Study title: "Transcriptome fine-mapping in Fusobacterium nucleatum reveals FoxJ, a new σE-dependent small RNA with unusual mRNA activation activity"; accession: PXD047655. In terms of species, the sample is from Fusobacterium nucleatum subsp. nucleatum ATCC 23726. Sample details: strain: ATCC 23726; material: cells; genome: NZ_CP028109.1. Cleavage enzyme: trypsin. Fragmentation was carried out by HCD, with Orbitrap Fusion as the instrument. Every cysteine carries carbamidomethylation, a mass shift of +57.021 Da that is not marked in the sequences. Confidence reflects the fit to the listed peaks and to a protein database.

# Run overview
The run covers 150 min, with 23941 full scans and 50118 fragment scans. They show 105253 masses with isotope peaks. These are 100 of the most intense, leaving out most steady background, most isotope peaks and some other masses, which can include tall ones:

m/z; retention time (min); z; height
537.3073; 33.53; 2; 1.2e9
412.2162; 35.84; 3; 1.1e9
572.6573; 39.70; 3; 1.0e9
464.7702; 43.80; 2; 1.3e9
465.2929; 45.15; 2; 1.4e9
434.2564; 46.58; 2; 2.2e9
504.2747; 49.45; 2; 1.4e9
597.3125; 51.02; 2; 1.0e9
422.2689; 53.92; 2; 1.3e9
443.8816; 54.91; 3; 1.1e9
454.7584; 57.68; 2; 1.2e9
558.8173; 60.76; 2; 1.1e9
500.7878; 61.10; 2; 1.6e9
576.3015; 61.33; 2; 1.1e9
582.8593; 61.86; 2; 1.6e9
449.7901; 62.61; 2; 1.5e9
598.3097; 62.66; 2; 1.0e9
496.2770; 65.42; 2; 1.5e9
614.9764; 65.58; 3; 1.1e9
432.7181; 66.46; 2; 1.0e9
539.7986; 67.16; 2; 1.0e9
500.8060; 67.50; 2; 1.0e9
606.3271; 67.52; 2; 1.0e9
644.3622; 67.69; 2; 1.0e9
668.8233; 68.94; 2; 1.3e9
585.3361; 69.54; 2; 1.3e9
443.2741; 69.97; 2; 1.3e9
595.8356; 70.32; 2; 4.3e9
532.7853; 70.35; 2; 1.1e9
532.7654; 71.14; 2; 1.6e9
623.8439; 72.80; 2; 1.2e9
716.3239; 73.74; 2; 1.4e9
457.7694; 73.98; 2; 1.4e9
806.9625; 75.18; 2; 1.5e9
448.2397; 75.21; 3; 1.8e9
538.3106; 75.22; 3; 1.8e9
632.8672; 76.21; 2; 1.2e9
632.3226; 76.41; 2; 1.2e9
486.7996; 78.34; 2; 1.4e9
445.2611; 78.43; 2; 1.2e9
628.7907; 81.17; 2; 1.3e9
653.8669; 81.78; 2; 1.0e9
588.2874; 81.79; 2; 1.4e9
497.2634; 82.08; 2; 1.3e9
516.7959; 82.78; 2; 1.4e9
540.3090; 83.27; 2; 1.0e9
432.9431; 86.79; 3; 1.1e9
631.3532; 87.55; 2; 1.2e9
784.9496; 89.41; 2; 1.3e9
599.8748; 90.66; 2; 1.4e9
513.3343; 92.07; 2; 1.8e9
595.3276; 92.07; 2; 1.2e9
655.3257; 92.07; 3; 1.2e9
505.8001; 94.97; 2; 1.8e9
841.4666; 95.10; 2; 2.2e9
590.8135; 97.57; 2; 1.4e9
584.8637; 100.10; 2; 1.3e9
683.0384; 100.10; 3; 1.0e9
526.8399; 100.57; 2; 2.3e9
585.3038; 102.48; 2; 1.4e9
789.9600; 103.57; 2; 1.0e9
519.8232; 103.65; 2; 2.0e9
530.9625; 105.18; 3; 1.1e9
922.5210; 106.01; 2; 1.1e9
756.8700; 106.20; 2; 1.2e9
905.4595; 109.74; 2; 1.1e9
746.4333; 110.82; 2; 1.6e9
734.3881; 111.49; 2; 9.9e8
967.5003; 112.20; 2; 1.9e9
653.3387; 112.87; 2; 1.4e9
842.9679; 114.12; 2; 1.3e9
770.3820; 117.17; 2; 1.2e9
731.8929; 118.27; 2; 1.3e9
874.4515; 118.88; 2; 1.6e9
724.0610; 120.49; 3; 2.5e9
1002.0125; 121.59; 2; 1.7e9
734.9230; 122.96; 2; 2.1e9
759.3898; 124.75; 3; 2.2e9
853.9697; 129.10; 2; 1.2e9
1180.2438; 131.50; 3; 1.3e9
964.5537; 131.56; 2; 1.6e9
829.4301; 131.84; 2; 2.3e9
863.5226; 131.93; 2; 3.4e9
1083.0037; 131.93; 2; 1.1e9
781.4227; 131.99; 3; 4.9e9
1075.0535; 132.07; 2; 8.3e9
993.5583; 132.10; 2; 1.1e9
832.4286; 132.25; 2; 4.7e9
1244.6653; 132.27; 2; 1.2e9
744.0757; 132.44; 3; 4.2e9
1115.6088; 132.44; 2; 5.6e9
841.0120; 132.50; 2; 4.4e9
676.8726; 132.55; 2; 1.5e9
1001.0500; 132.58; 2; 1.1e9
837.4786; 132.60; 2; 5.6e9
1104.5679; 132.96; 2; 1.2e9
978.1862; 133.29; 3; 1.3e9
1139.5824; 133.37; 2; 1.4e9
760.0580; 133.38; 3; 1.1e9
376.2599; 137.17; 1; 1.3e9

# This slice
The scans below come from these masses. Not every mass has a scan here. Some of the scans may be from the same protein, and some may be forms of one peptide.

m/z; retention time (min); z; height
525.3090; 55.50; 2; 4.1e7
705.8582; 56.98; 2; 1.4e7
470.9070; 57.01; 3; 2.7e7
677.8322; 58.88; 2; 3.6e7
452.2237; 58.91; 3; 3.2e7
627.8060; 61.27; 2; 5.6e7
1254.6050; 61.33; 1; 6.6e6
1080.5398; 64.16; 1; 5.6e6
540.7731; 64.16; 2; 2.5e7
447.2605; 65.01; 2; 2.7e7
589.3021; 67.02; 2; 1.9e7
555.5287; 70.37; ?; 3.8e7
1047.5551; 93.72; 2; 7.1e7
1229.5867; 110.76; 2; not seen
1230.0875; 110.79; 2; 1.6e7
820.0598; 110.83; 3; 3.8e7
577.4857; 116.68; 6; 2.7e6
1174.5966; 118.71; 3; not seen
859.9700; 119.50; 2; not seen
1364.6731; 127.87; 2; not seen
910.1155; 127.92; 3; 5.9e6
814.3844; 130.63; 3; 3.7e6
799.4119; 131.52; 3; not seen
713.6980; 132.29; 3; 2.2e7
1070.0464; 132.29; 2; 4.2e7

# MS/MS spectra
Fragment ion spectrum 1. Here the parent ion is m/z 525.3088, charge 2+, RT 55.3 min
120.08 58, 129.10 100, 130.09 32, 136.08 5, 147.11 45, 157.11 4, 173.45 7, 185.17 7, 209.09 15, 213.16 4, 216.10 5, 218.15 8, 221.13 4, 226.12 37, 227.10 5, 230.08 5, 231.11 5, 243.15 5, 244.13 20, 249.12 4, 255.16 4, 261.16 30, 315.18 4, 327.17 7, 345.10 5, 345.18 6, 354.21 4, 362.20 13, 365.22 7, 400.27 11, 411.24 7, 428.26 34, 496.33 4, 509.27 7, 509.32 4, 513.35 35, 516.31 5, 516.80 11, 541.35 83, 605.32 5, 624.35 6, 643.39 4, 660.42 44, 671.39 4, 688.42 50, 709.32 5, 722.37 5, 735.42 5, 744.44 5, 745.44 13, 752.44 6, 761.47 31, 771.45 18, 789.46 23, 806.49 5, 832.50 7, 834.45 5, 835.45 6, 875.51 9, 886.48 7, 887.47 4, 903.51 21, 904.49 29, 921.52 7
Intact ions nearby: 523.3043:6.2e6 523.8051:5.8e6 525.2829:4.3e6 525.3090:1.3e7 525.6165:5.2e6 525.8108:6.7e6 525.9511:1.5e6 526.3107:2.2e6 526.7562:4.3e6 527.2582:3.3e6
ID: RASLIFTNK
How sure: 99%
Competing matches: none
From: L-serine ammonia-lyase (sdaA, D5RCJ4)
Assigned peaks: 147.11 = y1 +K, 261.16 = y2 +N, 362.20 = y3 +T, 509.27 = y4 +F, 315.18 = b3 +RAS, 428.26 = b4 +L, 541.35 = b5 +I, 688.42 = b6 +F, 789.46 = b7 +T, 903.51 = b8 +N, 129.10 = y1-H2O, 130.09 = y1-NH3, 243.15 = y2-H2O, 244.13 = y2-NH3, 345.18 = y3-NH3, 411.24 = b4-NH3, 671.39 = b6-NH3, 771.45 = b7-H2O, 886.48 = b8-NH3, 400.27 = a4, 513.35 = a5, 660.42 = a6, 761.47 = a7, 875.51 = a8, 516.31 = p-H2O²⁺, 516.80 = p-NH3²⁺, 216.10 = internal TN, 221.13 = internal FT-CO, 231.11 = internal FT-H2O, 249.12 = internal FT, 120.08 = imm F

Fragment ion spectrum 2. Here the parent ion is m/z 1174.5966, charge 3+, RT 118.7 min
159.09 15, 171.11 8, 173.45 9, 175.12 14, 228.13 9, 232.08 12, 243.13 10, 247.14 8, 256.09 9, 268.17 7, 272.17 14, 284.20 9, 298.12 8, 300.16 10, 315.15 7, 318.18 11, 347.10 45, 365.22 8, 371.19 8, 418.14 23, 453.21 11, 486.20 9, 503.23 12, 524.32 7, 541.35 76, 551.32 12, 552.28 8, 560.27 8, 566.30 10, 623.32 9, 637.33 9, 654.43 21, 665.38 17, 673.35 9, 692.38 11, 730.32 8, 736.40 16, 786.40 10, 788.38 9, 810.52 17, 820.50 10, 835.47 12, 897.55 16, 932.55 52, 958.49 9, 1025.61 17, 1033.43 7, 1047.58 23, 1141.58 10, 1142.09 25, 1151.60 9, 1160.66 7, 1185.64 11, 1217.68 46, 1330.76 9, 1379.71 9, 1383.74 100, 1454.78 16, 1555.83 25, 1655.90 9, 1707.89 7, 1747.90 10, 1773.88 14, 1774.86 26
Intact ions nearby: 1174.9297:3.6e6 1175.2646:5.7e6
ID: VFAYALAVSEENASMGQVVTAPTCGASGVIPGVLR
How sure: 90%
Competing matches: none
From: L-serine ammonia-lyase (sdaA, D5RCJ4)
Assigned peaks: 175.12 = y1 +R, 541.35 = y5, 654.43 = y6 +I, 810.52 = y8 +GV, 897.55 = y9 +S, 1025.61 = y11 +GA, 1185.64 = y12 +C, 1383.74 = y14 +PT, 692.38 = y14²⁺, 1454.78 = y15 +A, 1555.83 = y16 +T, 1141.58 = y34³⁺, 247.14 = b2 +VF, 318.18 = b3 +A, 552.28 = b5 +YA, 736.40 = b7 +LA, 835.47 = b8 +V, 524.32 = y5-NH3, 268.17 = internal IPG, 284.20 = internal LAV, 371.19 = internal TAPT, 453.21 = internal FAYA

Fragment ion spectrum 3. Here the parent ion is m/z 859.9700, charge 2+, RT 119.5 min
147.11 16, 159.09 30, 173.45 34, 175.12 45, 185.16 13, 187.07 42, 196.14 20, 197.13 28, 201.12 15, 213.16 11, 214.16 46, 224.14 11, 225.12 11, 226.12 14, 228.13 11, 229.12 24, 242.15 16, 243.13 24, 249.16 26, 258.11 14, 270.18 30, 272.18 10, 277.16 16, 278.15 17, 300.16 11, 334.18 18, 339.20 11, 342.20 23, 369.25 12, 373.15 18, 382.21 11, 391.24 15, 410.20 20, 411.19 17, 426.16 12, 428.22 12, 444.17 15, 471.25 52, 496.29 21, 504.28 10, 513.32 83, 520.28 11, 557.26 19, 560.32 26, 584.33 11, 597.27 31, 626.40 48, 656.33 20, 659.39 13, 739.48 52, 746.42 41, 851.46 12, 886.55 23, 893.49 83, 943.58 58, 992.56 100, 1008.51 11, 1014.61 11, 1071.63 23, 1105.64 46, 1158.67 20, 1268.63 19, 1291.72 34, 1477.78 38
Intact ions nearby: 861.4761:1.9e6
ID: QIGEWIVFSVGGGTIR
How sure: 90%
Competing matches: none
From: L-serine ammonia-lyase (sdaA, D5RCJ4)
Assigned peaks: 175.12 = y1 +R, 560.32 = y6, 659.39 = y7 +V, 746.42 = y8 +S, 893.49 = y9 +F, 992.56 = y10 +V, 1105.64 = y11 +I, 1291.72 = y12 +W, 1477.78 = y14 +GE, 242.15 = b2 +QI, 428.22 = b4 +GE, 224.14 = b2-H2O, 225.12 = b2-NH3, 410.20 = b4-H2O, 411.19 = b4-NH3, 597.27 = b5-NH3, 214.16 = a2, 851.46 = p-NH3²⁺, 300.16 = internal IGE, 334.18 = internal VFS, 373.15 = internal GEW, 159.09 = imm W

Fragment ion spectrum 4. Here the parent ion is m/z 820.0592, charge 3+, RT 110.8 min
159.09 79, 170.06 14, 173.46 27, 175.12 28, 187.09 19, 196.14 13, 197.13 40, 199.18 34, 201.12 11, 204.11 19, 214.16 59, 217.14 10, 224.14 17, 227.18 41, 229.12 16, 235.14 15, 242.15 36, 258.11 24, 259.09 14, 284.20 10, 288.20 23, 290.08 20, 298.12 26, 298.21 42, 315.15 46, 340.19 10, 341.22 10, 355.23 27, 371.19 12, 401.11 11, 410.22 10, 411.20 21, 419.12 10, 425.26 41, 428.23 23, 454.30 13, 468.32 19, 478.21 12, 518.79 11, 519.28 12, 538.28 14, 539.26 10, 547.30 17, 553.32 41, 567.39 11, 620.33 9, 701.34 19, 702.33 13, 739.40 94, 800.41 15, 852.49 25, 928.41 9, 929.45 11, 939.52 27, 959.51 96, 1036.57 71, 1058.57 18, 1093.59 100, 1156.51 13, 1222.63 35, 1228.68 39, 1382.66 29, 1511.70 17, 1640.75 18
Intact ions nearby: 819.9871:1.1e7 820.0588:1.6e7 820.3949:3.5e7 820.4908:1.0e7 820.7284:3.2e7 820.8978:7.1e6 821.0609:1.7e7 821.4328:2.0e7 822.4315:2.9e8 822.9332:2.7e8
ID: QLWQYVEECEGPSIWQHLR
How sure: 99%
Competing matches: none
From: L-serine ammonia-lyase (sdaA, D5RCJ4)
Assigned peaks: 175.12 = y1 +R, 288.20 = y2 +L, 425.26 = y3 +H, 553.32 = y4 +Q, 739.40 = y5 +W, 852.49 = y6 +I, 939.52 = y7 +S, 1036.57 = y8 +P, 518.79 = y8²⁺, 1093.59 = y9 +G, 547.30 = y9²⁺, 1222.63 = y10 +E, 1382.66 = y11 +C, 1511.70 = y12 +E, 1640.75 = y13 +E, 242.15 = b2 +QL, 428.23 = b3 +W, 224.14 = b2-H2O, 410.22 = b3-H2O, 411.20 = b3-NH3, 538.28 = b4-H2O, 539.26 = b4-NH3, 701.34 = b5-H2O, 702.33 = b5-NH3, 800.41 = b6-H2O, 929.45 = b7-H2O, 214.16 = a2, 201.12 = internal SI, 229.12 = internal VE, 259.09 = internal EE, 290.08 = internal EC, 315.15 = internal WQ, 401.11 = internal EEC-H2O, 419.12 = internal EEC, 478.21 = internal WQY, 159.09 = imm W

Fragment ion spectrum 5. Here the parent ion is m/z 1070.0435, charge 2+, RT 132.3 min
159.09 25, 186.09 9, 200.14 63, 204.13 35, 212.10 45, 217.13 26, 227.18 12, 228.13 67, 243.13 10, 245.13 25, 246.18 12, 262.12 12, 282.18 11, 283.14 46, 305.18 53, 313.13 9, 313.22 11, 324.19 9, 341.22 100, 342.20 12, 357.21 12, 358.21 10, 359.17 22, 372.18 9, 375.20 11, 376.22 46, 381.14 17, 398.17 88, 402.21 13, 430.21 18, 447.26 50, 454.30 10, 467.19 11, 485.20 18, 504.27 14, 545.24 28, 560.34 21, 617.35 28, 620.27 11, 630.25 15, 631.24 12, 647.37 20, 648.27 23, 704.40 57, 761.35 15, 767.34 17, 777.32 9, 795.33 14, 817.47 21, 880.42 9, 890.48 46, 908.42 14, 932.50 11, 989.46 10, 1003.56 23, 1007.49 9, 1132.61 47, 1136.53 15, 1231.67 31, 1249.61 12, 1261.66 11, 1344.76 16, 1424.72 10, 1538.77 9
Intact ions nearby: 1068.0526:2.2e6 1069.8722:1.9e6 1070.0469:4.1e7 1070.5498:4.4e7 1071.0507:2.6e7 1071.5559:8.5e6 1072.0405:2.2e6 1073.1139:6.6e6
ID: FPNADSYIVELWGSLAATGK
How sure: 99%
Competing matches: none
From: L-serine ammonia-lyase (sdaA, D5RCJ4)
Assigned peaks: 204.13 = y2 +GK, 305.18 = y3 +T, 376.22 = y4 +A, 447.26 = y5 +A, 560.34 = y6 +L, 647.37 = y7 +S, 704.40 = y8 +G, 890.48 = y9 +W, 1003.56 = y10 +L, 1132.61 = y11 +E, 1231.67 = y12 +V, 1344.76 = y13 +I, 245.13 = b2 +FP, 359.17 = b3 +N, 430.21 = b4 +A, 545.24 = b5 +D, 795.33 = b7 +SY, 908.42 = b8 +I, 1007.49 = b9 +V, 1136.53 = b10 +E, 1249.61 = b11 +L, 358.21 = y4-H2O, 777.32 = b7-H2O, 217.13 = a2, 402.21 = a4, 767.34 = a7, 880.42 = a8, 186.09 = internal NA, 212.10 = internal PN, 243.13 = internal EL, 283.14 = internal PNA, 324.19 = internal IVE-H2O, 342.20 = internal IVE, 357.21 = internal LAAT, 398.17 = internal PNAD, 485.20 = internal PNADS, 648.27 = internal PNADSY, 159.09 = imm W

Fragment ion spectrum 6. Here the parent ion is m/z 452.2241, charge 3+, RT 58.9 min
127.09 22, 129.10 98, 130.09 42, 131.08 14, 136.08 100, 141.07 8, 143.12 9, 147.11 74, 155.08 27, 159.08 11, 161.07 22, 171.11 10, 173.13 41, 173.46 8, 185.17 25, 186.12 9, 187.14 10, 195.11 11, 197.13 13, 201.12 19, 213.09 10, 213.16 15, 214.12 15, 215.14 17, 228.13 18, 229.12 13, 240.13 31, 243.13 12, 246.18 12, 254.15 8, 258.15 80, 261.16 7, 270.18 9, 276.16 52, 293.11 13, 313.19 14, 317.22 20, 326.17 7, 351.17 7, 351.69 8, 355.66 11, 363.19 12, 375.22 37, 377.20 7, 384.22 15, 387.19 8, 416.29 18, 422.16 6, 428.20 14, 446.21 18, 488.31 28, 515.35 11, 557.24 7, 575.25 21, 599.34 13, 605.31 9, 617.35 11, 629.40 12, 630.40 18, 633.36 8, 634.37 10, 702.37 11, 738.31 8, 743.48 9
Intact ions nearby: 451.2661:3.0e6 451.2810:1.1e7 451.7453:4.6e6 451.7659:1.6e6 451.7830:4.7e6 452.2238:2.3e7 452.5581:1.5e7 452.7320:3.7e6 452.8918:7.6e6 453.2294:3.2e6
ID: GMKEEYELVEK
How sure: 99%
Competing matches: none
From: L-serine ammonia-lyase (sdaA, D5RCJ4)
Assigned peaks: 147.11 = y1 +K, 276.16 = y2 +E, 375.22 = y3 +V, 488.31 = y4 +L, 617.35 = y5 +E, 446.21 = b4, 575.25 = b5 +E, 738.31 = b6 +Y, 129.10 = y1-H2O, 130.09 = y1-NH3, 258.15 = y2-H2O, 599.34 = y5-H2O, 428.20 = b4-H2O, 557.24 = b5-H2O, 161.07 = a2, 185.17 = internal LV-CO, 201.12 = internal VE-CO, 213.16 = internal LV, 215.14 = internal EL-CO, 229.12 = internal VE, 243.13 = internal EL, 293.11 = internal EY, 387.19 = internal KEE, 422.16 = internal EEY, 136.08 = imm Y
Probable second peptide in the scan: GTLNVVAVK, charge 2, m/z 450.78; its peaks: 159.08 = b2, 246.18 = y2, 317.22 = y3, 416.29 = y4, 515.35 = y5, 629.40 = y6

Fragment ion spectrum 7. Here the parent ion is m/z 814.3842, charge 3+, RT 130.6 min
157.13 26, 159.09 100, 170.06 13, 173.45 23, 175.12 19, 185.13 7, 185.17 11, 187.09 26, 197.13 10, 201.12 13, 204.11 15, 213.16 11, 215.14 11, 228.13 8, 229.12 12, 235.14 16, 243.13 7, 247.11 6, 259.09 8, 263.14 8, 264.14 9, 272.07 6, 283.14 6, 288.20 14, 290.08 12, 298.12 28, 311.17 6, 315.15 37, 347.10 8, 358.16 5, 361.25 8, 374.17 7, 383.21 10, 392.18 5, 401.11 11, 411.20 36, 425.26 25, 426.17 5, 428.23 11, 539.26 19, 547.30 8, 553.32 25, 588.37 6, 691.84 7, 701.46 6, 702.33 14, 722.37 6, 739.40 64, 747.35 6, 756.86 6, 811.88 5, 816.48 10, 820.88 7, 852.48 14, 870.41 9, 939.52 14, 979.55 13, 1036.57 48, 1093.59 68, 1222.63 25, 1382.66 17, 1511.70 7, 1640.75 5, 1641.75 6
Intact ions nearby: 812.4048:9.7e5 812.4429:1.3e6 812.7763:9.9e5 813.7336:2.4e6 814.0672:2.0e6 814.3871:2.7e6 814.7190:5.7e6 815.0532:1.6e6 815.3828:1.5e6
Compared with scan 4, the neutral mass is about 17.03 Da lighter. The peaks in common include that scan's y7, y8, y9, y9²⁺, y10, y11, y12 and y13. Shifted by that mass: scan 4's b3 to 411.20.
ID: (pyro)-QLWQYVEECEGPSIWQHLR
How sure: 98%
Competing matches: none
From: L-serine ammonia-lyase (sdaA, D5RCJ4)
Assigned peaks: 175.12 = y1 +R, 288.20 = y2 +L, 425.26 = y3 +H, 553.32 = y4 +Q, 739.40 = y5 +W, 852.48 = y6 +I, 939.52 = y7 +S, 1036.57 = y8 +P, 1093.59 = y9 +G, 547.30 = y9²⁺, 1222.63 = y10 +E, 1382.66 = y11 +C, 691.84 = y11²⁺, 1511.70 = y12 +E, 1640.75 = y13 +E, 820.88 = y13²⁺, 870.41 = y14²⁺ +V, 411.20 = b3 +(pyro)-QLW, 539.26 = b4 +Q, 702.33 = b5 +Y, 722.37 = y5-NH3, 747.35 = y12-H2O²⁺, 811.88 = y13-H2O²⁺, 197.13 = a2, 383.21 = a3, 201.12 = internal SI, 229.12 = internal VE, 235.14 = internal YV-CO, 259.09 = internal EE, 263.14 = internal YV, 272.07 = internal EC-H2O, 290.08 = internal EC, 315.15 = internal WQ, 347.10 = internal CEG, 358.16 = internal VEE, 374.17 = internal YVE-H2O, 392.18 = internal YVE, 428.23 = internal LWQ, 159.09 = imm W, 1641.75 = y13 iso1

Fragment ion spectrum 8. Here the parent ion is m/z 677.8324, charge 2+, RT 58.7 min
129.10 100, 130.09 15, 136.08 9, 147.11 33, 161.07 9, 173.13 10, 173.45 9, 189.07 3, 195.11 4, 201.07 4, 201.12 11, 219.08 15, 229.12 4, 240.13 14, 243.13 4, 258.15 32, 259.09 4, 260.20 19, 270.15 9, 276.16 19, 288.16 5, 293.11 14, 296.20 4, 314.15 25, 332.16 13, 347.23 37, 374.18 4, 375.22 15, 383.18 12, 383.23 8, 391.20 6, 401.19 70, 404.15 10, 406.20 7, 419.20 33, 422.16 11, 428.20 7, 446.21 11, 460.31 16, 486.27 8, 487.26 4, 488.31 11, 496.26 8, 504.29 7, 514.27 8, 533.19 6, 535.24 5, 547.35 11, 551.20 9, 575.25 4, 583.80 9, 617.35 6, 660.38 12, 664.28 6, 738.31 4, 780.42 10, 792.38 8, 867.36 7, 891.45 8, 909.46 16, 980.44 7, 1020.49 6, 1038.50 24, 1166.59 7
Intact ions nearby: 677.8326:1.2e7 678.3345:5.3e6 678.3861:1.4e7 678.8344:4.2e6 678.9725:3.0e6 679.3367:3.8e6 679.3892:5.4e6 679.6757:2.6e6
The same neutral mass as scan 6, in a different charge state and at about the same time. Recurring here: scan 6's b4, b5, b6, y1, y2, y3, y4 and y5.
ID: GMKEEYELVEK
How sure: 99%
Competing matches: none
From: L-serine ammonia-lyase (sdaA, D5RCJ4)
Assigned peaks: 147.11 = y1 +K, 276.16 = y2 +E, 375.22 = y3 +V, 488.31 = y4 +L, 617.35 = y5 +E, 780.42 = y6 +Y, 909.46 = y7 +E, 1038.50 = y8 +E, 1166.59 = y9 +K, 583.80 = y9²⁺, 189.07 = b2 +GM, 446.21 = b4 +KE, 575.25 = b5 +E, 738.31 = b6 +Y, 867.36 = b7 +E, 980.44 = b8 +L, 129.10 = y1-H2O, 130.09 = y1-NH3, 258.15 = y2-H2O, 891.45 = y7-H2O, 1020.49 = y8-H2O, 428.20 = b4-H2O, 161.07 = a2, 404.15 = internal EEY-H2O, 406.20 = internal YEL, 422.16 = internal EEY, 535.24 = internal EYEL, 551.20 = internal EEYE, 136.08 = imm Y

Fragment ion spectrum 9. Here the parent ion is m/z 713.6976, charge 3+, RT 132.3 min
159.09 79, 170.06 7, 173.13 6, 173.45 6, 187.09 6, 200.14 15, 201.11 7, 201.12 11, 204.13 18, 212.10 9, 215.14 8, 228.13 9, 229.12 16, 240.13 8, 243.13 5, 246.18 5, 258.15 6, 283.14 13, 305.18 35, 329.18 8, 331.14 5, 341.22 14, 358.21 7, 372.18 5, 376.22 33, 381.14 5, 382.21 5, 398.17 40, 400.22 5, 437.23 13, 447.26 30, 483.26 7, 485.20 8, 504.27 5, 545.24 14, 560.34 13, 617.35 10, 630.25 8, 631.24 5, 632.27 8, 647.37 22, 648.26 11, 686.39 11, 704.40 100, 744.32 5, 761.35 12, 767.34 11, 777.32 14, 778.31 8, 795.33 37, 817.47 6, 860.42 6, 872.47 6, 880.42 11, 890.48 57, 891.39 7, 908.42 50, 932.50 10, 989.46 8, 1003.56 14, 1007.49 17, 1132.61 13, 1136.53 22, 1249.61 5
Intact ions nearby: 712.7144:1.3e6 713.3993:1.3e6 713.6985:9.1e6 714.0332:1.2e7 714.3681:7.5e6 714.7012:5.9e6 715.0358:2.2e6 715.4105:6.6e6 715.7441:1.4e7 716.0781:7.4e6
Same neutral mass as scan 5, at another charge and at about the same time. Shared peaks include scan 5's y4, y5, y6, y7, y8, y9, y10 and y11.
ID: FPNADSYIVELWGSLAATGK
How sure: 98%
Competing matches: none
From: L-serine ammonia-lyase (sdaA, D5RCJ4)
Assigned peaks: 204.13 = y2 +GK, 305.18 = y3 +T, 376.22 = y4 +A, 447.26 = y5 +A, 560.34 = y6 +L, 647.37 = y7 +S, 704.40 = y8 +G, 890.48 = y9 +W, 1003.56 = y10 +L, 1132.61 = y11 +E, 545.24 = b5, 632.27 = b6 +S, 795.33 = b7 +Y, 908.42 = b8 +I, 1007.49 = b9 +V, 1136.53 = b10 +E, 1249.61 = b11 +L, 358.21 = y4-H2O, 686.39 = y8-H2O, 872.47 = y9-H2O, 437.23 = y9-NH3²⁺, 777.32 = b7-H2O, 891.39 = b8-NH3, 767.34 = a7, 880.42 = a8, 173.13 = internal SL-CO, 201.12 = internal SL, 212.10 = internal PN, 215.14 = internal EL-CO, 229.12 = internal VE, 240.13 = internal GSL-H2O, 243.13 = internal EL, 258.15 = internal GSL, 283.14 = internal PNA, 329.18 = internal GSLA, 331.14 = internal WGS, 398.17 = internal PNAD, 485.20 = internal PNADS, 648.26 = internal PNADSY, 159.09 = imm W

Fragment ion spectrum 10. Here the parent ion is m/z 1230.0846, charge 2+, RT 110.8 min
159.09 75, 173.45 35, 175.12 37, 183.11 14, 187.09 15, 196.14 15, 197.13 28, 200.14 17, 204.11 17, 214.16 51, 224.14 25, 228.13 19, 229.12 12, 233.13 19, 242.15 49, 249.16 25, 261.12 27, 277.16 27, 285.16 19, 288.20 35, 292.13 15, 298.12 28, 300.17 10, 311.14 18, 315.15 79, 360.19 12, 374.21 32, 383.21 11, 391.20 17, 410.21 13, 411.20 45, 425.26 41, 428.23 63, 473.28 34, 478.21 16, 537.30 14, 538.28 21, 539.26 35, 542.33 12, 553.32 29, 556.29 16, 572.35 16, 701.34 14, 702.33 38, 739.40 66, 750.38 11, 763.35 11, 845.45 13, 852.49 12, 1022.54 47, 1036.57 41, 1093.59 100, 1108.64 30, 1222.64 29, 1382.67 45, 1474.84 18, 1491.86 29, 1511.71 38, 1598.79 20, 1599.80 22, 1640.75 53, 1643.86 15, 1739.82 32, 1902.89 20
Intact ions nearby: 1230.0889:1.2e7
ID: QLWQYVEECEGPSIWQHLR as its M+1 isotope
How sure: 99%
Competing matches: none
From: L-serine ammonia-lyase (sdaA, D5RCJ4)
Assigned peaks: 175.12 = y1 +R, 288.20 = y2 +L, 425.26 = y3 +H, 553.32 = y4 +Q, 739.40 = y5 +W, 852.49 = y6 +I, 1036.57 = y8 +PS, 1093.59 = y9 +G, 1222.64 = y10 +E, 1382.67 = y11 +C, 1511.71 = y12 +E, 1640.75 = y13 +E, 1739.82 = y14 +V, 1902.89 = y15 +Y, 242.15 = b2 +QL, 428.23 = b3 +W, 556.29 = b4 +Q, 224.14 = b2-H2O, 411.20 = b3-NH3, 538.28 = b4-H2O, 539.26 = b4-NH3, 701.34 = b5-H2O, 702.33 = b5-NH3, 214.16 = a2, 229.12 = internal VE, 292.13 = internal QY, 300.17 = internal LW, 315.15 = internal WQ, 391.20 = internal QYV, 478.21 = internal WQY, 159.09 = imm W

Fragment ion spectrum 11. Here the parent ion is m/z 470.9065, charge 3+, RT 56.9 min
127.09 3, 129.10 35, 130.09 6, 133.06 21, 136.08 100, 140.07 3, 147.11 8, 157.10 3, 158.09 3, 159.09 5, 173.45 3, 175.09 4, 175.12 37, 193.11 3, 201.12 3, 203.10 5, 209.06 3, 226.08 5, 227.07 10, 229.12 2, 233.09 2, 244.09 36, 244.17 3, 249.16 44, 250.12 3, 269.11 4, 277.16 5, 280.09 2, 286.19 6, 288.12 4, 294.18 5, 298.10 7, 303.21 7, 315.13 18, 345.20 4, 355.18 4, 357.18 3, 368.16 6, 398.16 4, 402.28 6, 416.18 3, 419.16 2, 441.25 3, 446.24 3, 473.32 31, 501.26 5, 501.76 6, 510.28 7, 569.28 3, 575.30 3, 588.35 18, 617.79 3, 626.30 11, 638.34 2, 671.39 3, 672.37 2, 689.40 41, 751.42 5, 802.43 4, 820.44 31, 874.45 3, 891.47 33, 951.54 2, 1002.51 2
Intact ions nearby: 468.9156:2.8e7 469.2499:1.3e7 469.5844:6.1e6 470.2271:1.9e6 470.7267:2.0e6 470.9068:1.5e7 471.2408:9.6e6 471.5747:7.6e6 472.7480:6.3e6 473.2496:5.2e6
ID: YIDQAMTDAVKR
How sure: 99%
Competing matches: none
From: L-serine ammonia-lyase (sdaA, D5RCJ4)
Assigned peaks: 175.12 = y1 +R, 303.21 = y2 +K, 402.28 = y3 +V, 473.32 = y4 +A, 588.35 = y5 +D, 689.40 = y6 +T, 345.20 = y6²⁺, 820.44 = y7 +M, 891.47 = y8 +A, 446.24 = y8²⁺, 277.16 = b2 +YI, 158.09 = y1-NH3, 286.19 = y2-NH3, 671.39 = y6-H2O, 672.37 = y6-NH3, 802.43 = y7-H2O, 874.45 = y8-NH3, 1002.51 = y9-NH3, 501.26 = y9-H2O²⁺, 501.76 = y9-NH3²⁺, 249.16 = a2, 201.12 = internal ID-CO, 229.12 = internal ID, 233.09 = internal MT, 244.09 = internal DQ, 288.12 = internal TDA, 315.13 = internal DQA, 357.18 = internal IDQ, 419.16 = internal AMTD, 136.08 = imm Y

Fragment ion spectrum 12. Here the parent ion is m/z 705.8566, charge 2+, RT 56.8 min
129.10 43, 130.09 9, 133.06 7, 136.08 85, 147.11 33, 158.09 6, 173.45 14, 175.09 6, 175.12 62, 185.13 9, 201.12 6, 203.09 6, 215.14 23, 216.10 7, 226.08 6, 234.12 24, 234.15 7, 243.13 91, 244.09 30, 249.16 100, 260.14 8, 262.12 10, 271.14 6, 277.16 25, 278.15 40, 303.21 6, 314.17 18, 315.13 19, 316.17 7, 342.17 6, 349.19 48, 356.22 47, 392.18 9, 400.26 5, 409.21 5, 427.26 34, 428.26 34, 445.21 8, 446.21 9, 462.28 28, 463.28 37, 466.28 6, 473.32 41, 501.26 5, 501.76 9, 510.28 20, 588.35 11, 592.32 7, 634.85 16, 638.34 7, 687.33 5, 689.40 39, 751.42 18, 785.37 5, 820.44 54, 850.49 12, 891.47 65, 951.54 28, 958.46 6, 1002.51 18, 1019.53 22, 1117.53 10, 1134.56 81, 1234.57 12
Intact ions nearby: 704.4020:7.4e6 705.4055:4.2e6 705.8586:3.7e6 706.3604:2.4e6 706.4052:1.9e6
Same neutral mass as scan 11, in a different charge state and at about the same time. Recurring here: that scan's b2, y1, y2, y4, y5, y6, y7 and y8.
ID: YIDQAMTDAVKR
How sure: 99%
Competing matches: none
From: L-serine ammonia-lyase (sdaA, D5RCJ4)
Assigned peaks: 175.12 = y1 +R, 303.21 = y2 +K, 473.32 = y4 +AV, 588.35 = y5 +D, 689.40 = y6 +T, 820.44 = y7 +M, 891.47 = y8 +A, 1019.53 = y9 +Q, 1134.56 = y10 +D, 277.16 = b2 +YI, 392.18 = b3 +D, 158.09 = y1-NH3, 1002.51 = y9-NH3, 501.26 = y9-H2O²⁺, 501.76 = y9-NH3²⁺, 1117.53 = y10-NH3, 249.16 = a2, 175.09 = internal AM-CO, 203.09 = internal AM, 216.10 = internal DQ-CO, 244.09 = internal DQ, 315.13 = internal DQA, 136.08 = imm Y

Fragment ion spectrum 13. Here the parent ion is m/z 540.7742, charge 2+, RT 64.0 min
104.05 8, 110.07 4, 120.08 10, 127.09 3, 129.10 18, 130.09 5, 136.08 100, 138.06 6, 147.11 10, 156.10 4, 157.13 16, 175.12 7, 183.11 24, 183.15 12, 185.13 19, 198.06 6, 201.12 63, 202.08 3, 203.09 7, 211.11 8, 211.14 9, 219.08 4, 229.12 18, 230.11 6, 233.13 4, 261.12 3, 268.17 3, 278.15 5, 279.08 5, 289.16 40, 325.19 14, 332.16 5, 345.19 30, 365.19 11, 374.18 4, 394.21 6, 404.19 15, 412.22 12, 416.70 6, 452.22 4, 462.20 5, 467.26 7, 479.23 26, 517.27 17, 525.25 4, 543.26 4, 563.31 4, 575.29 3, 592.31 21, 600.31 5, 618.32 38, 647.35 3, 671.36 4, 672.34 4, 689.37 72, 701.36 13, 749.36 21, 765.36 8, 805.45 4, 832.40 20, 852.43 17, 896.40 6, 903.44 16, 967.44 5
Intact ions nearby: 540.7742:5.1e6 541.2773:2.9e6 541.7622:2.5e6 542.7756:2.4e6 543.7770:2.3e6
ID: EVYPLNSMK
How sure: 99%
Competing matches: none
From: L-serine ammonia-lyase (sdaA, D5RCJ4)
Assigned peaks: 147.11 = y1 +K, 278.15 = y2 +M, 365.19 = y3 +S, 479.23 = y4 +N, 592.31 = y5 +L, 689.37 = y6 +P, 345.19 = y6²⁺, 852.43 = y7 +Y, 229.12 = b2 +EV, 129.10 = y1-H2O, 130.09 = y1-NH3, 261.12 = y2-NH3, 462.20 = y4-NH3, 575.29 = y5-NH3, 671.36 = y6-H2O, 672.34 = y6-NH3, 211.11 = b2-H2O, 374.18 = b3-H2O, 201.12 = a2, 183.15 = internal PL-CO, 202.08 = internal NS, 211.14 = internal PL, 219.08 = internal SM, 325.19 = internal PLN, 412.22 = internal PLNS, 543.26 = internal PLNSM, 104.05 = imm M, 136.08 = imm Y
Probable second peptide in the scan: IAM(ox)MTLDGGR, charge 2, m/z 540.76; its peaks: 175.12 = y1, 185.13 = b2, 289.16 = y3, 332.16 = b3, 404.19 = y4, 517.27 = y5, 618.32 = y6, 749.36 = y7, 896.40 = y8, 967.44 = y9

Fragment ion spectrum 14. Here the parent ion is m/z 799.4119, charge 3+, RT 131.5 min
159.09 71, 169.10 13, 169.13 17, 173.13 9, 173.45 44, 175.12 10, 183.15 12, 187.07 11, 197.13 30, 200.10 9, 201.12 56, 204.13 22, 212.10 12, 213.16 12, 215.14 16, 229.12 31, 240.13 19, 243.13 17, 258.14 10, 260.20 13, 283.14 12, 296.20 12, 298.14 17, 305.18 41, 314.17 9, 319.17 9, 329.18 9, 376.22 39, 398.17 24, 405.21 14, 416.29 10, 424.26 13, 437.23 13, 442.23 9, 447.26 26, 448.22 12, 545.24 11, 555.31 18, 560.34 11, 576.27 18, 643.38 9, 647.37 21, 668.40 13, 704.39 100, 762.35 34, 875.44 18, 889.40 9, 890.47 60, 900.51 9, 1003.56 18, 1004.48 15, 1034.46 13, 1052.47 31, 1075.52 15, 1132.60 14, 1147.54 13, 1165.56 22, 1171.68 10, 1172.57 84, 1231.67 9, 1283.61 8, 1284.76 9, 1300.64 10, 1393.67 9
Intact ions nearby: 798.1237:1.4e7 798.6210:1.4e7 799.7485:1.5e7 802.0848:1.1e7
Relative to scan 5, the neutral mass is about 257.14 Da heavier. Shared peaks include that scan's y5, y6, y7, y8, y9, y10, y11 and y12. Shifted by that mass: scan 5's b7 to 1052.47 (b9 here), b8 to 1165.56 (b10 here), b10 to 1393.67 (b12 here).
ID: EKFPNADSYIVELWGSLAATGK
How sure: 99%
Competing matches: none
From: L-serine ammonia-lyase (sdaA, D5RCJ4)
Assigned peaks: 204.13 = y2 +GK, 305.18 = y3 +T, 376.22 = y4 +A, 447.26 = y5 +A, 560.34 = y6 +L, 647.37 = y7 +S, 704.39 = y8 +G, 890.47 = y9 +W, 1003.56 = y10 +L, 1132.60 = y11 +E, 1231.67 = y12 +V, 258.14 = b2 +EK, 405.21 = b3 +F, 889.40 = b8, 1052.47 = b9 +Y, 1165.56 = b10 +I, 1393.67 = b12 +VE, 437.23 = y9-NH3²⁺, 240.13 = b2-H2O, 1034.46 = b9-H2O, 1147.54 = b10-H2O, 173.13 = internal SL-CO, 187.07 = internal AD, 201.12 = internal SL, 212.10 = internal PN, 213.16 = internal IV, 215.14 = internal EL-CO, 229.12 = internal VE, 243.13 = internal EL, 283.14 = internal PNA, 329.18 = internal GSLA, 398.17 = internal PNAD, 159.09 = imm W

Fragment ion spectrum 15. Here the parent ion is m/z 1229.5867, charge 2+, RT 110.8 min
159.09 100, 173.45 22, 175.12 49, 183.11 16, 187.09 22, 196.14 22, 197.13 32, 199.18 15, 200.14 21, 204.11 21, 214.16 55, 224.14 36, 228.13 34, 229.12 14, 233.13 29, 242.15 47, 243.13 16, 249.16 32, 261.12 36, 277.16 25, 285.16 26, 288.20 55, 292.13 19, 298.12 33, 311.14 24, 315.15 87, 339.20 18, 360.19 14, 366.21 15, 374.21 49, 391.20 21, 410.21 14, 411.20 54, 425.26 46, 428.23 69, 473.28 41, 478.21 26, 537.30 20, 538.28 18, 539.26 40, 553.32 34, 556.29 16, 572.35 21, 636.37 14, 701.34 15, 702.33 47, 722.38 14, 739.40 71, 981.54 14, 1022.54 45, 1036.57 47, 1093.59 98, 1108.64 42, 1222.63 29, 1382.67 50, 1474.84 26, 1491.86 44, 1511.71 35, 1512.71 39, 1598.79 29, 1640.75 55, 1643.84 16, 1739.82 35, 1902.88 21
The same neutral mass as scan 4, at another charge and at about the same time. Recurring here: that scan's y4, y5, y8, y9, y10, y11, y12 and y13.
ID: QLWQYVEECEGPSIWQHLR
How sure: 99%
Competing matches: none
From: L-serine ammonia-lyase (sdaA, D5RCJ4)
Assigned peaks: 175.12 = y1 +R, 288.20 = y2 +L, 425.26 = y3 +H, 553.32 = y4 +Q, 739.40 = y5 +W, 1036.57 = y8 +PSI, 1093.59 = y9 +G, 1222.63 = y10 +E, 1382.67 = y11 +C, 1511.71 = y12 +E, 1640.75 = y13 +E, 1739.82 = y14 +V, 1902.88 = y15 +Y, 242.15 = b2 +QL, 428.23 = b3 +W, 556.29 = b4 +Q, 722.38 = y5-NH3, 224.14 = b2-H2O, 411.20 = b3-NH3, 538.28 = b4-H2O, 539.26 = b4-NH3, 701.34 = b5-H2O, 702.33 = b5-NH3, 214.16 = a2, 229.12 = internal VE, 292.13 = internal QY, 315.15 = internal WQ, 391.20 = internal QYV, 478.21 = internal WQY, 159.09 = imm W, 1512.71 = y12 iso1

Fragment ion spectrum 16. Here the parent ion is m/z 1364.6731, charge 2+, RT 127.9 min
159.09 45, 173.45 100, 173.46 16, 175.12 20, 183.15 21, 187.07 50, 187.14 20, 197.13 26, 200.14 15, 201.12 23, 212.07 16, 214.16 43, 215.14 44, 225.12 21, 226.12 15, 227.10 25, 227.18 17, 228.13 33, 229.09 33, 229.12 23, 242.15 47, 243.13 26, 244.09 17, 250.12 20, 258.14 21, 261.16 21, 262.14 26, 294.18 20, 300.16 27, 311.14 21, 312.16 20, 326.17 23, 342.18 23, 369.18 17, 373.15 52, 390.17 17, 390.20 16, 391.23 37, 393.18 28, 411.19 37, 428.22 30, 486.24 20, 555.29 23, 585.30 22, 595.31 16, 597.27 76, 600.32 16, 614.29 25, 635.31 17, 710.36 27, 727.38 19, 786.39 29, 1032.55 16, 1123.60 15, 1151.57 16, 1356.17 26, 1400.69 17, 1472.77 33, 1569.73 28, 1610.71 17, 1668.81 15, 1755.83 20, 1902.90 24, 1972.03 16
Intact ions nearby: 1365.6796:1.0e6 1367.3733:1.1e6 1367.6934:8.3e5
Compared with scan 3, this peptide measures about 1009.41 Da heavier. The peaks in common include that scan's b2 and b4. Shifted by that mass: scan 3's y6 to 1569.73 (y14 here), y7 to 1668.81 (y15 here), y8 to 1755.83 (y16 here), y9 to 1902.90 (y17 here).
ID: QIGEWIVFSVGGGTIRDYDELMDK
How sure: 90%
Competing matches: none
From: L-serine ammonia-lyase (sdaA, D5RCJ4)
Assigned peaks: 262.14 = y2 +DK, 393.18 = y3 +M, 635.31 = y5 +EL, 1569.73 = y14, 1668.81 = y15 +V, 1755.83 = y16 +S, 1902.90 = y17 +F, 242.15 = b2 +QI, 428.22 = b4 +GE, 614.29 = b5 +W, 727.38 = b6 +I, 225.12 = b2-NH3, 411.19 = b4-NH3, 597.27 = b5-NH3, 710.36 = b6-NH3, 214.16 = a2, 1356.17 = p-NH3²⁺, 300.16 = internal IGE, 373.15 = internal GEW, 486.24 = internal IGEW, 159.09 = imm W

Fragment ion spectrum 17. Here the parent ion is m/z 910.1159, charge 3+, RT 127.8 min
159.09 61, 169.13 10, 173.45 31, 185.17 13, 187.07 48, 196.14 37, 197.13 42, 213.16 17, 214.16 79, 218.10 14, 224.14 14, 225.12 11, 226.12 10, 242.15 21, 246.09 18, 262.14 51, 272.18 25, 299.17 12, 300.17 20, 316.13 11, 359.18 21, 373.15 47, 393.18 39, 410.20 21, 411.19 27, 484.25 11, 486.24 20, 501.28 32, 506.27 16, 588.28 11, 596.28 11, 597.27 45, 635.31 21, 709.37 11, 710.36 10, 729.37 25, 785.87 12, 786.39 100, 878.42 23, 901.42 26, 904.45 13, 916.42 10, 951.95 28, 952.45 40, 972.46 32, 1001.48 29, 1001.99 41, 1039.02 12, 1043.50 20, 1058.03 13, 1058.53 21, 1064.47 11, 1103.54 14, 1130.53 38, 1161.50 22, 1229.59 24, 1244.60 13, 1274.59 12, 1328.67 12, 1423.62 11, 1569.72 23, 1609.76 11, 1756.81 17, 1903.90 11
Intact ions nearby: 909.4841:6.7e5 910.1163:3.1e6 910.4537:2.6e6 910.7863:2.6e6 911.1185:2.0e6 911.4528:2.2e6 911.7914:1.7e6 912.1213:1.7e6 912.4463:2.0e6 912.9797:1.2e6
The same neutral mass as scan 16, in a different charge state and at about the same time. Shared peaks include that scan's b2, y2, y3, y5 and y14.
ID: QIGEWIVFSVGGGTIRDYDELMDK
How sure: 90%
Competing matches: none
From: L-serine ammonia-lyase (sdaA, D5RCJ4)
Assigned peaks: 262.14 = y2 +DK, 393.18 = y3 +M, 506.27 = y4 +L, 635.31 = y5 +E, 1569.72 = y14, 878.42 = y16²⁺ +SV, 951.95 = y17²⁺ +F, 1001.48 = y18²⁺ +V, 1058.03 = y19²⁺ +I, 242.15 = b2 +QI, 299.17 = b3 +G, 224.14 = b2-H2O, 225.12 = b2-NH3, 410.20 = b4-H2O, 411.19 = b4-NH3, 596.28 = b5-H2O, 597.27 = b5-NH3, 709.37 = b6-H2O, 1039.02 = b19-NH3²⁺, 1103.54 = b20-NH3²⁺, 214.16 = a2, 904.45 = p-NH3³⁺, 373.15 = internal GEW, 486.24 = internal IGEW, 159.09 = imm W, 952.45 = y17²⁺ iso1, 1001.99 = y18²⁺ iso1, 1058.53 = y19²⁺ iso1

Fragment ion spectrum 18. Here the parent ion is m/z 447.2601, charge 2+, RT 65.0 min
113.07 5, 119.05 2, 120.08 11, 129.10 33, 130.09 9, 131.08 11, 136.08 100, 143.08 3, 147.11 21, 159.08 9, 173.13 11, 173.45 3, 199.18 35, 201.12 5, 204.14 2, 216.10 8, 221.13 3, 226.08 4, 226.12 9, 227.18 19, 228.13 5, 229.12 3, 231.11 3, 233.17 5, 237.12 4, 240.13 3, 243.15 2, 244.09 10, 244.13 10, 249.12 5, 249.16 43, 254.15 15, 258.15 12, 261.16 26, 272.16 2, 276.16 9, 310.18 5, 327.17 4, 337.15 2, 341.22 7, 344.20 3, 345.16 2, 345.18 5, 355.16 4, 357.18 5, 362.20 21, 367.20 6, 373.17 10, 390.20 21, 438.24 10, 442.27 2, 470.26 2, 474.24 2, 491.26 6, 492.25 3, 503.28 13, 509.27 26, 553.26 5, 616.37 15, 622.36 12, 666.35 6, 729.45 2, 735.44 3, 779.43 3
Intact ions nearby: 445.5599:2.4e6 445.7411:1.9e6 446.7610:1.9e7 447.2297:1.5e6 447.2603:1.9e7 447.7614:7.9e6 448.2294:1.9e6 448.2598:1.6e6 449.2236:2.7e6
Against scan 1, this peptide measures about 156.10 Da lighter. Recurring here: scan 1's y1, y2, y3 and y4. Moved by the same mass: that scan's b3 to 159.08 (b2 here), b4 to 272.16 (b3 here).
ID: ASLIFTNK
How sure: 99%
Competing matches: none
From: L-serine ammonia-lyase (sdaA, D5RCJ4)
Assigned peaks: 147.11 = y1 +K, 261.16 = y2 +N, 362.20 = y3 +T, 509.27 = y4 +F, 622.36 = y5 +I, 735.44 = y6 +L, 159.08 = b2 +AS, 272.16 = b3 +L, 129.10 = y1-H2O, 130.09 = y1-NH3, 243.15 = y2-H2O, 244.13 = y2-NH3, 344.20 = y3-H2O, 345.18 = y3-NH3, 491.26 = y4-H2O, 492.25 = y4-NH3, 254.15 = b3-H2O, 131.08 = a2, 120.08 = imm F

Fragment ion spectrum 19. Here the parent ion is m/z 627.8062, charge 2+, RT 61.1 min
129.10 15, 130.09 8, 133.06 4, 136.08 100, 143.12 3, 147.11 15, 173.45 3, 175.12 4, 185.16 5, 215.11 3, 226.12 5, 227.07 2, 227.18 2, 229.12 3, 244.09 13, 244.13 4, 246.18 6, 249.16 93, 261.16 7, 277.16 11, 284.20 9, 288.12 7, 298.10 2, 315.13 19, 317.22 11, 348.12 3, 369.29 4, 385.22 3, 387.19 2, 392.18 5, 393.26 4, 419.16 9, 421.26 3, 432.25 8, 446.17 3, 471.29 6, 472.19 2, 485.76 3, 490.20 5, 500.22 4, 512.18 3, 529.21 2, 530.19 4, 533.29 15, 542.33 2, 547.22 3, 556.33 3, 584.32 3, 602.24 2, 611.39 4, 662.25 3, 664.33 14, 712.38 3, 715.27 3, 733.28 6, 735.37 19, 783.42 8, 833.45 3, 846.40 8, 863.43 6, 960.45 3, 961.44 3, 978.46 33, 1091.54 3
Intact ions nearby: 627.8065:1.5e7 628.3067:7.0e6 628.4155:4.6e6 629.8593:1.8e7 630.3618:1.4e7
Against scan 11, this peptide measures about 156.10 Da lighter. Shared peaks include that scan's b2. Moved by the same mass: that scan's y2 to 147.11 (y1 here), y3 to 246.18 (y2 here), y4 to 317.22 (y3 here), y5 to 432.25 (y4 here), y6 to 533.29 (y5 here).
ID: YIDQAMTDAVK
How sure: 99%
Competing matches: none
From: L-serine ammonia-lyase (sdaA, D5RCJ4)
Assigned peaks: 147.11 = y1 +K, 246.18 = y2 +V, 317.22 = y3 +A, 432.25 = y4 +D, 533.29 = y5 +T, 664.33 = y6 +M, 735.37 = y7 +A, 863.43 = y8 +Q, 978.46 = y9 +D, 1091.54 = y10 +I, 277.16 = b2 +YI, 392.18 = b3 +D, 129.10 = y1-H2O, 130.09 = y1-NH3, 846.40 = y8-NH3, 960.45 = y9-H2O, 961.44 = y9-NH3, 249.16 = a2, 229.12 = internal ID, 244.09 = internal DQ, 288.12 = internal TDA, 315.13 = internal DQA, 348.12 = internal MTD, 387.19 = internal TDAV, 419.16 = internal AMTD, 446.17 = internal DQAM, 136.08 = imm Y
Probable second peptide in the scan: LGLHYQAPLNK, charge 2, m/z 627.35; its peaks: 261.16 = y2, 284.20 = b3, 421.26 = b4, 471.29 = y4, 542.33 = y5, 584.32 = b5, 712.38 = b6, 783.42 = b7, 833.45 = y7

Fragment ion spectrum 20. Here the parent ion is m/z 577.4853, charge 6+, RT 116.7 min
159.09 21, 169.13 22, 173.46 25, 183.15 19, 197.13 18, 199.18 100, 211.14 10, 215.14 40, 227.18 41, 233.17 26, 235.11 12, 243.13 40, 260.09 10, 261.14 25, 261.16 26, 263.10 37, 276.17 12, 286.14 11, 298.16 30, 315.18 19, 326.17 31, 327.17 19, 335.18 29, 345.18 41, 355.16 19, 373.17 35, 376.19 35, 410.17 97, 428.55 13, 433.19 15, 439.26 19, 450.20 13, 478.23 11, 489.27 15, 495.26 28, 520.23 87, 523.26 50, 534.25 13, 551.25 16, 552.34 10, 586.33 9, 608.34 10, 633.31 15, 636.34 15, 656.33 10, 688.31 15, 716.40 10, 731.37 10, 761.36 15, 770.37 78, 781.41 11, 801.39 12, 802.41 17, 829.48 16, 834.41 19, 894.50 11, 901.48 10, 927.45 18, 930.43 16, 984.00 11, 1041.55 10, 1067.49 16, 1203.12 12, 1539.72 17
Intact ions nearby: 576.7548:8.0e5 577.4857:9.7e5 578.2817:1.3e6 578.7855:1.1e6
ID: IIIETFKPIPVEIIWKPEFVHELHTN(deam)GMK
How sure: 90%
Competing matches: none
From: L-serine ammonia-lyase (sdaA, D5RCJ4)
Assigned peaks: 335.18 = y3 +GMK, 450.20 = y4 +N(deam), 551.25 = y5 +T, 688.31 = y6 +H, 801.39 = y7 +L, 930.43 = y8 +E, 1067.49 = y9 +H, 534.25 = y9²⁺, 1539.72 = y13, 770.37 = y13²⁺, 834.41 = y14²⁺ +K, 927.45 = y15²⁺ +W, 984.00 = y16²⁺ +I, 656.33 = y16³⁺, 1203.12 = y20²⁺, 802.41 = y20³⁺, 227.18 = b2 +II, 761.36 = y13-H2O²⁺, 552.34 = b5-H2O, 199.18 = a2, 326.17 = internal PVE, 376.19 = internal EFV, 439.26 = internal IPVE, 159.09 = imm W

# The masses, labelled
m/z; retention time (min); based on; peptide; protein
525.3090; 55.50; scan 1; RASLIFTNK; sdaA
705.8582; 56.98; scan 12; YIDQAMTDAVKR; sdaA
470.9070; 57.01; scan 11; YIDQAMTDAVKR; sdaA
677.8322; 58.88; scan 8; GMKEEYELVEK; sdaA
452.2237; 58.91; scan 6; GMKEEYELVEK; sdaA
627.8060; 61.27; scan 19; YIDQAMTDAVK; sdaA
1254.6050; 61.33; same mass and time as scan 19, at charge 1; YIDQAMTDAVK; sdaA
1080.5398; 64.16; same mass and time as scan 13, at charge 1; EVYPLNSMK; sdaA
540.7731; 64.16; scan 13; EVYPLNSMK; sdaA
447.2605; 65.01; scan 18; ASLIFTNK; sdaA
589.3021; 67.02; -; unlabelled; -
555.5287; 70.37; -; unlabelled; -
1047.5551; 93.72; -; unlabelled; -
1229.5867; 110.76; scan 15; QLWQYVEECEGPSIWQHLR; sdaA
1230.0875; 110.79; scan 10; QLWQYVEECEGPSIWQHLR as its M+1 isotope; sdaA
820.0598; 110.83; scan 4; QLWQYVEECEGPSIWQHLR; sdaA
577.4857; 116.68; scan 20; IIIETFKPIPVEIIWKPEFVHELHTN(deam)GMK; sdaA
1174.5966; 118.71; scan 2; VFAYALAVSEENASMGQVVTAPTCGASGVIPGVLR; sdaA
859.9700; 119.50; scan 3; QIGEWIVFSVGGGTIR; sdaA
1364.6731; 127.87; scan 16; QIGEWIVFSVGGGTIRDYDELMDK; sdaA
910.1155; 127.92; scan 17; QIGEWIVFSVGGGTIRDYDELMDK; sdaA
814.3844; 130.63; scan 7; (pyro)-QLWQYVEECEGPSIWQHLR; sdaA
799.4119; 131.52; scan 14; EKFPNADSYIVELWGSLAATGK; sdaA
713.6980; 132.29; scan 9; FPNADSYIVELWGSLAATGK; sdaA
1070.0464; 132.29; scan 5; FPNADSYIVELWGSLAATGK; sdaA

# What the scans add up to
- Scans 1, 2, 3, 4, 5, 6, 7, 8, 9, 10, 11, 12, 13, 14, 15, 16, 17, 18, 19 and 20: 13 peptides of L-serine ammonia-lyase (sdaA, D5RCJ4). These scans cover residues 31-52, 59-87, 97-120, 125-133, 145-175 and 204-258 of its 408 residues.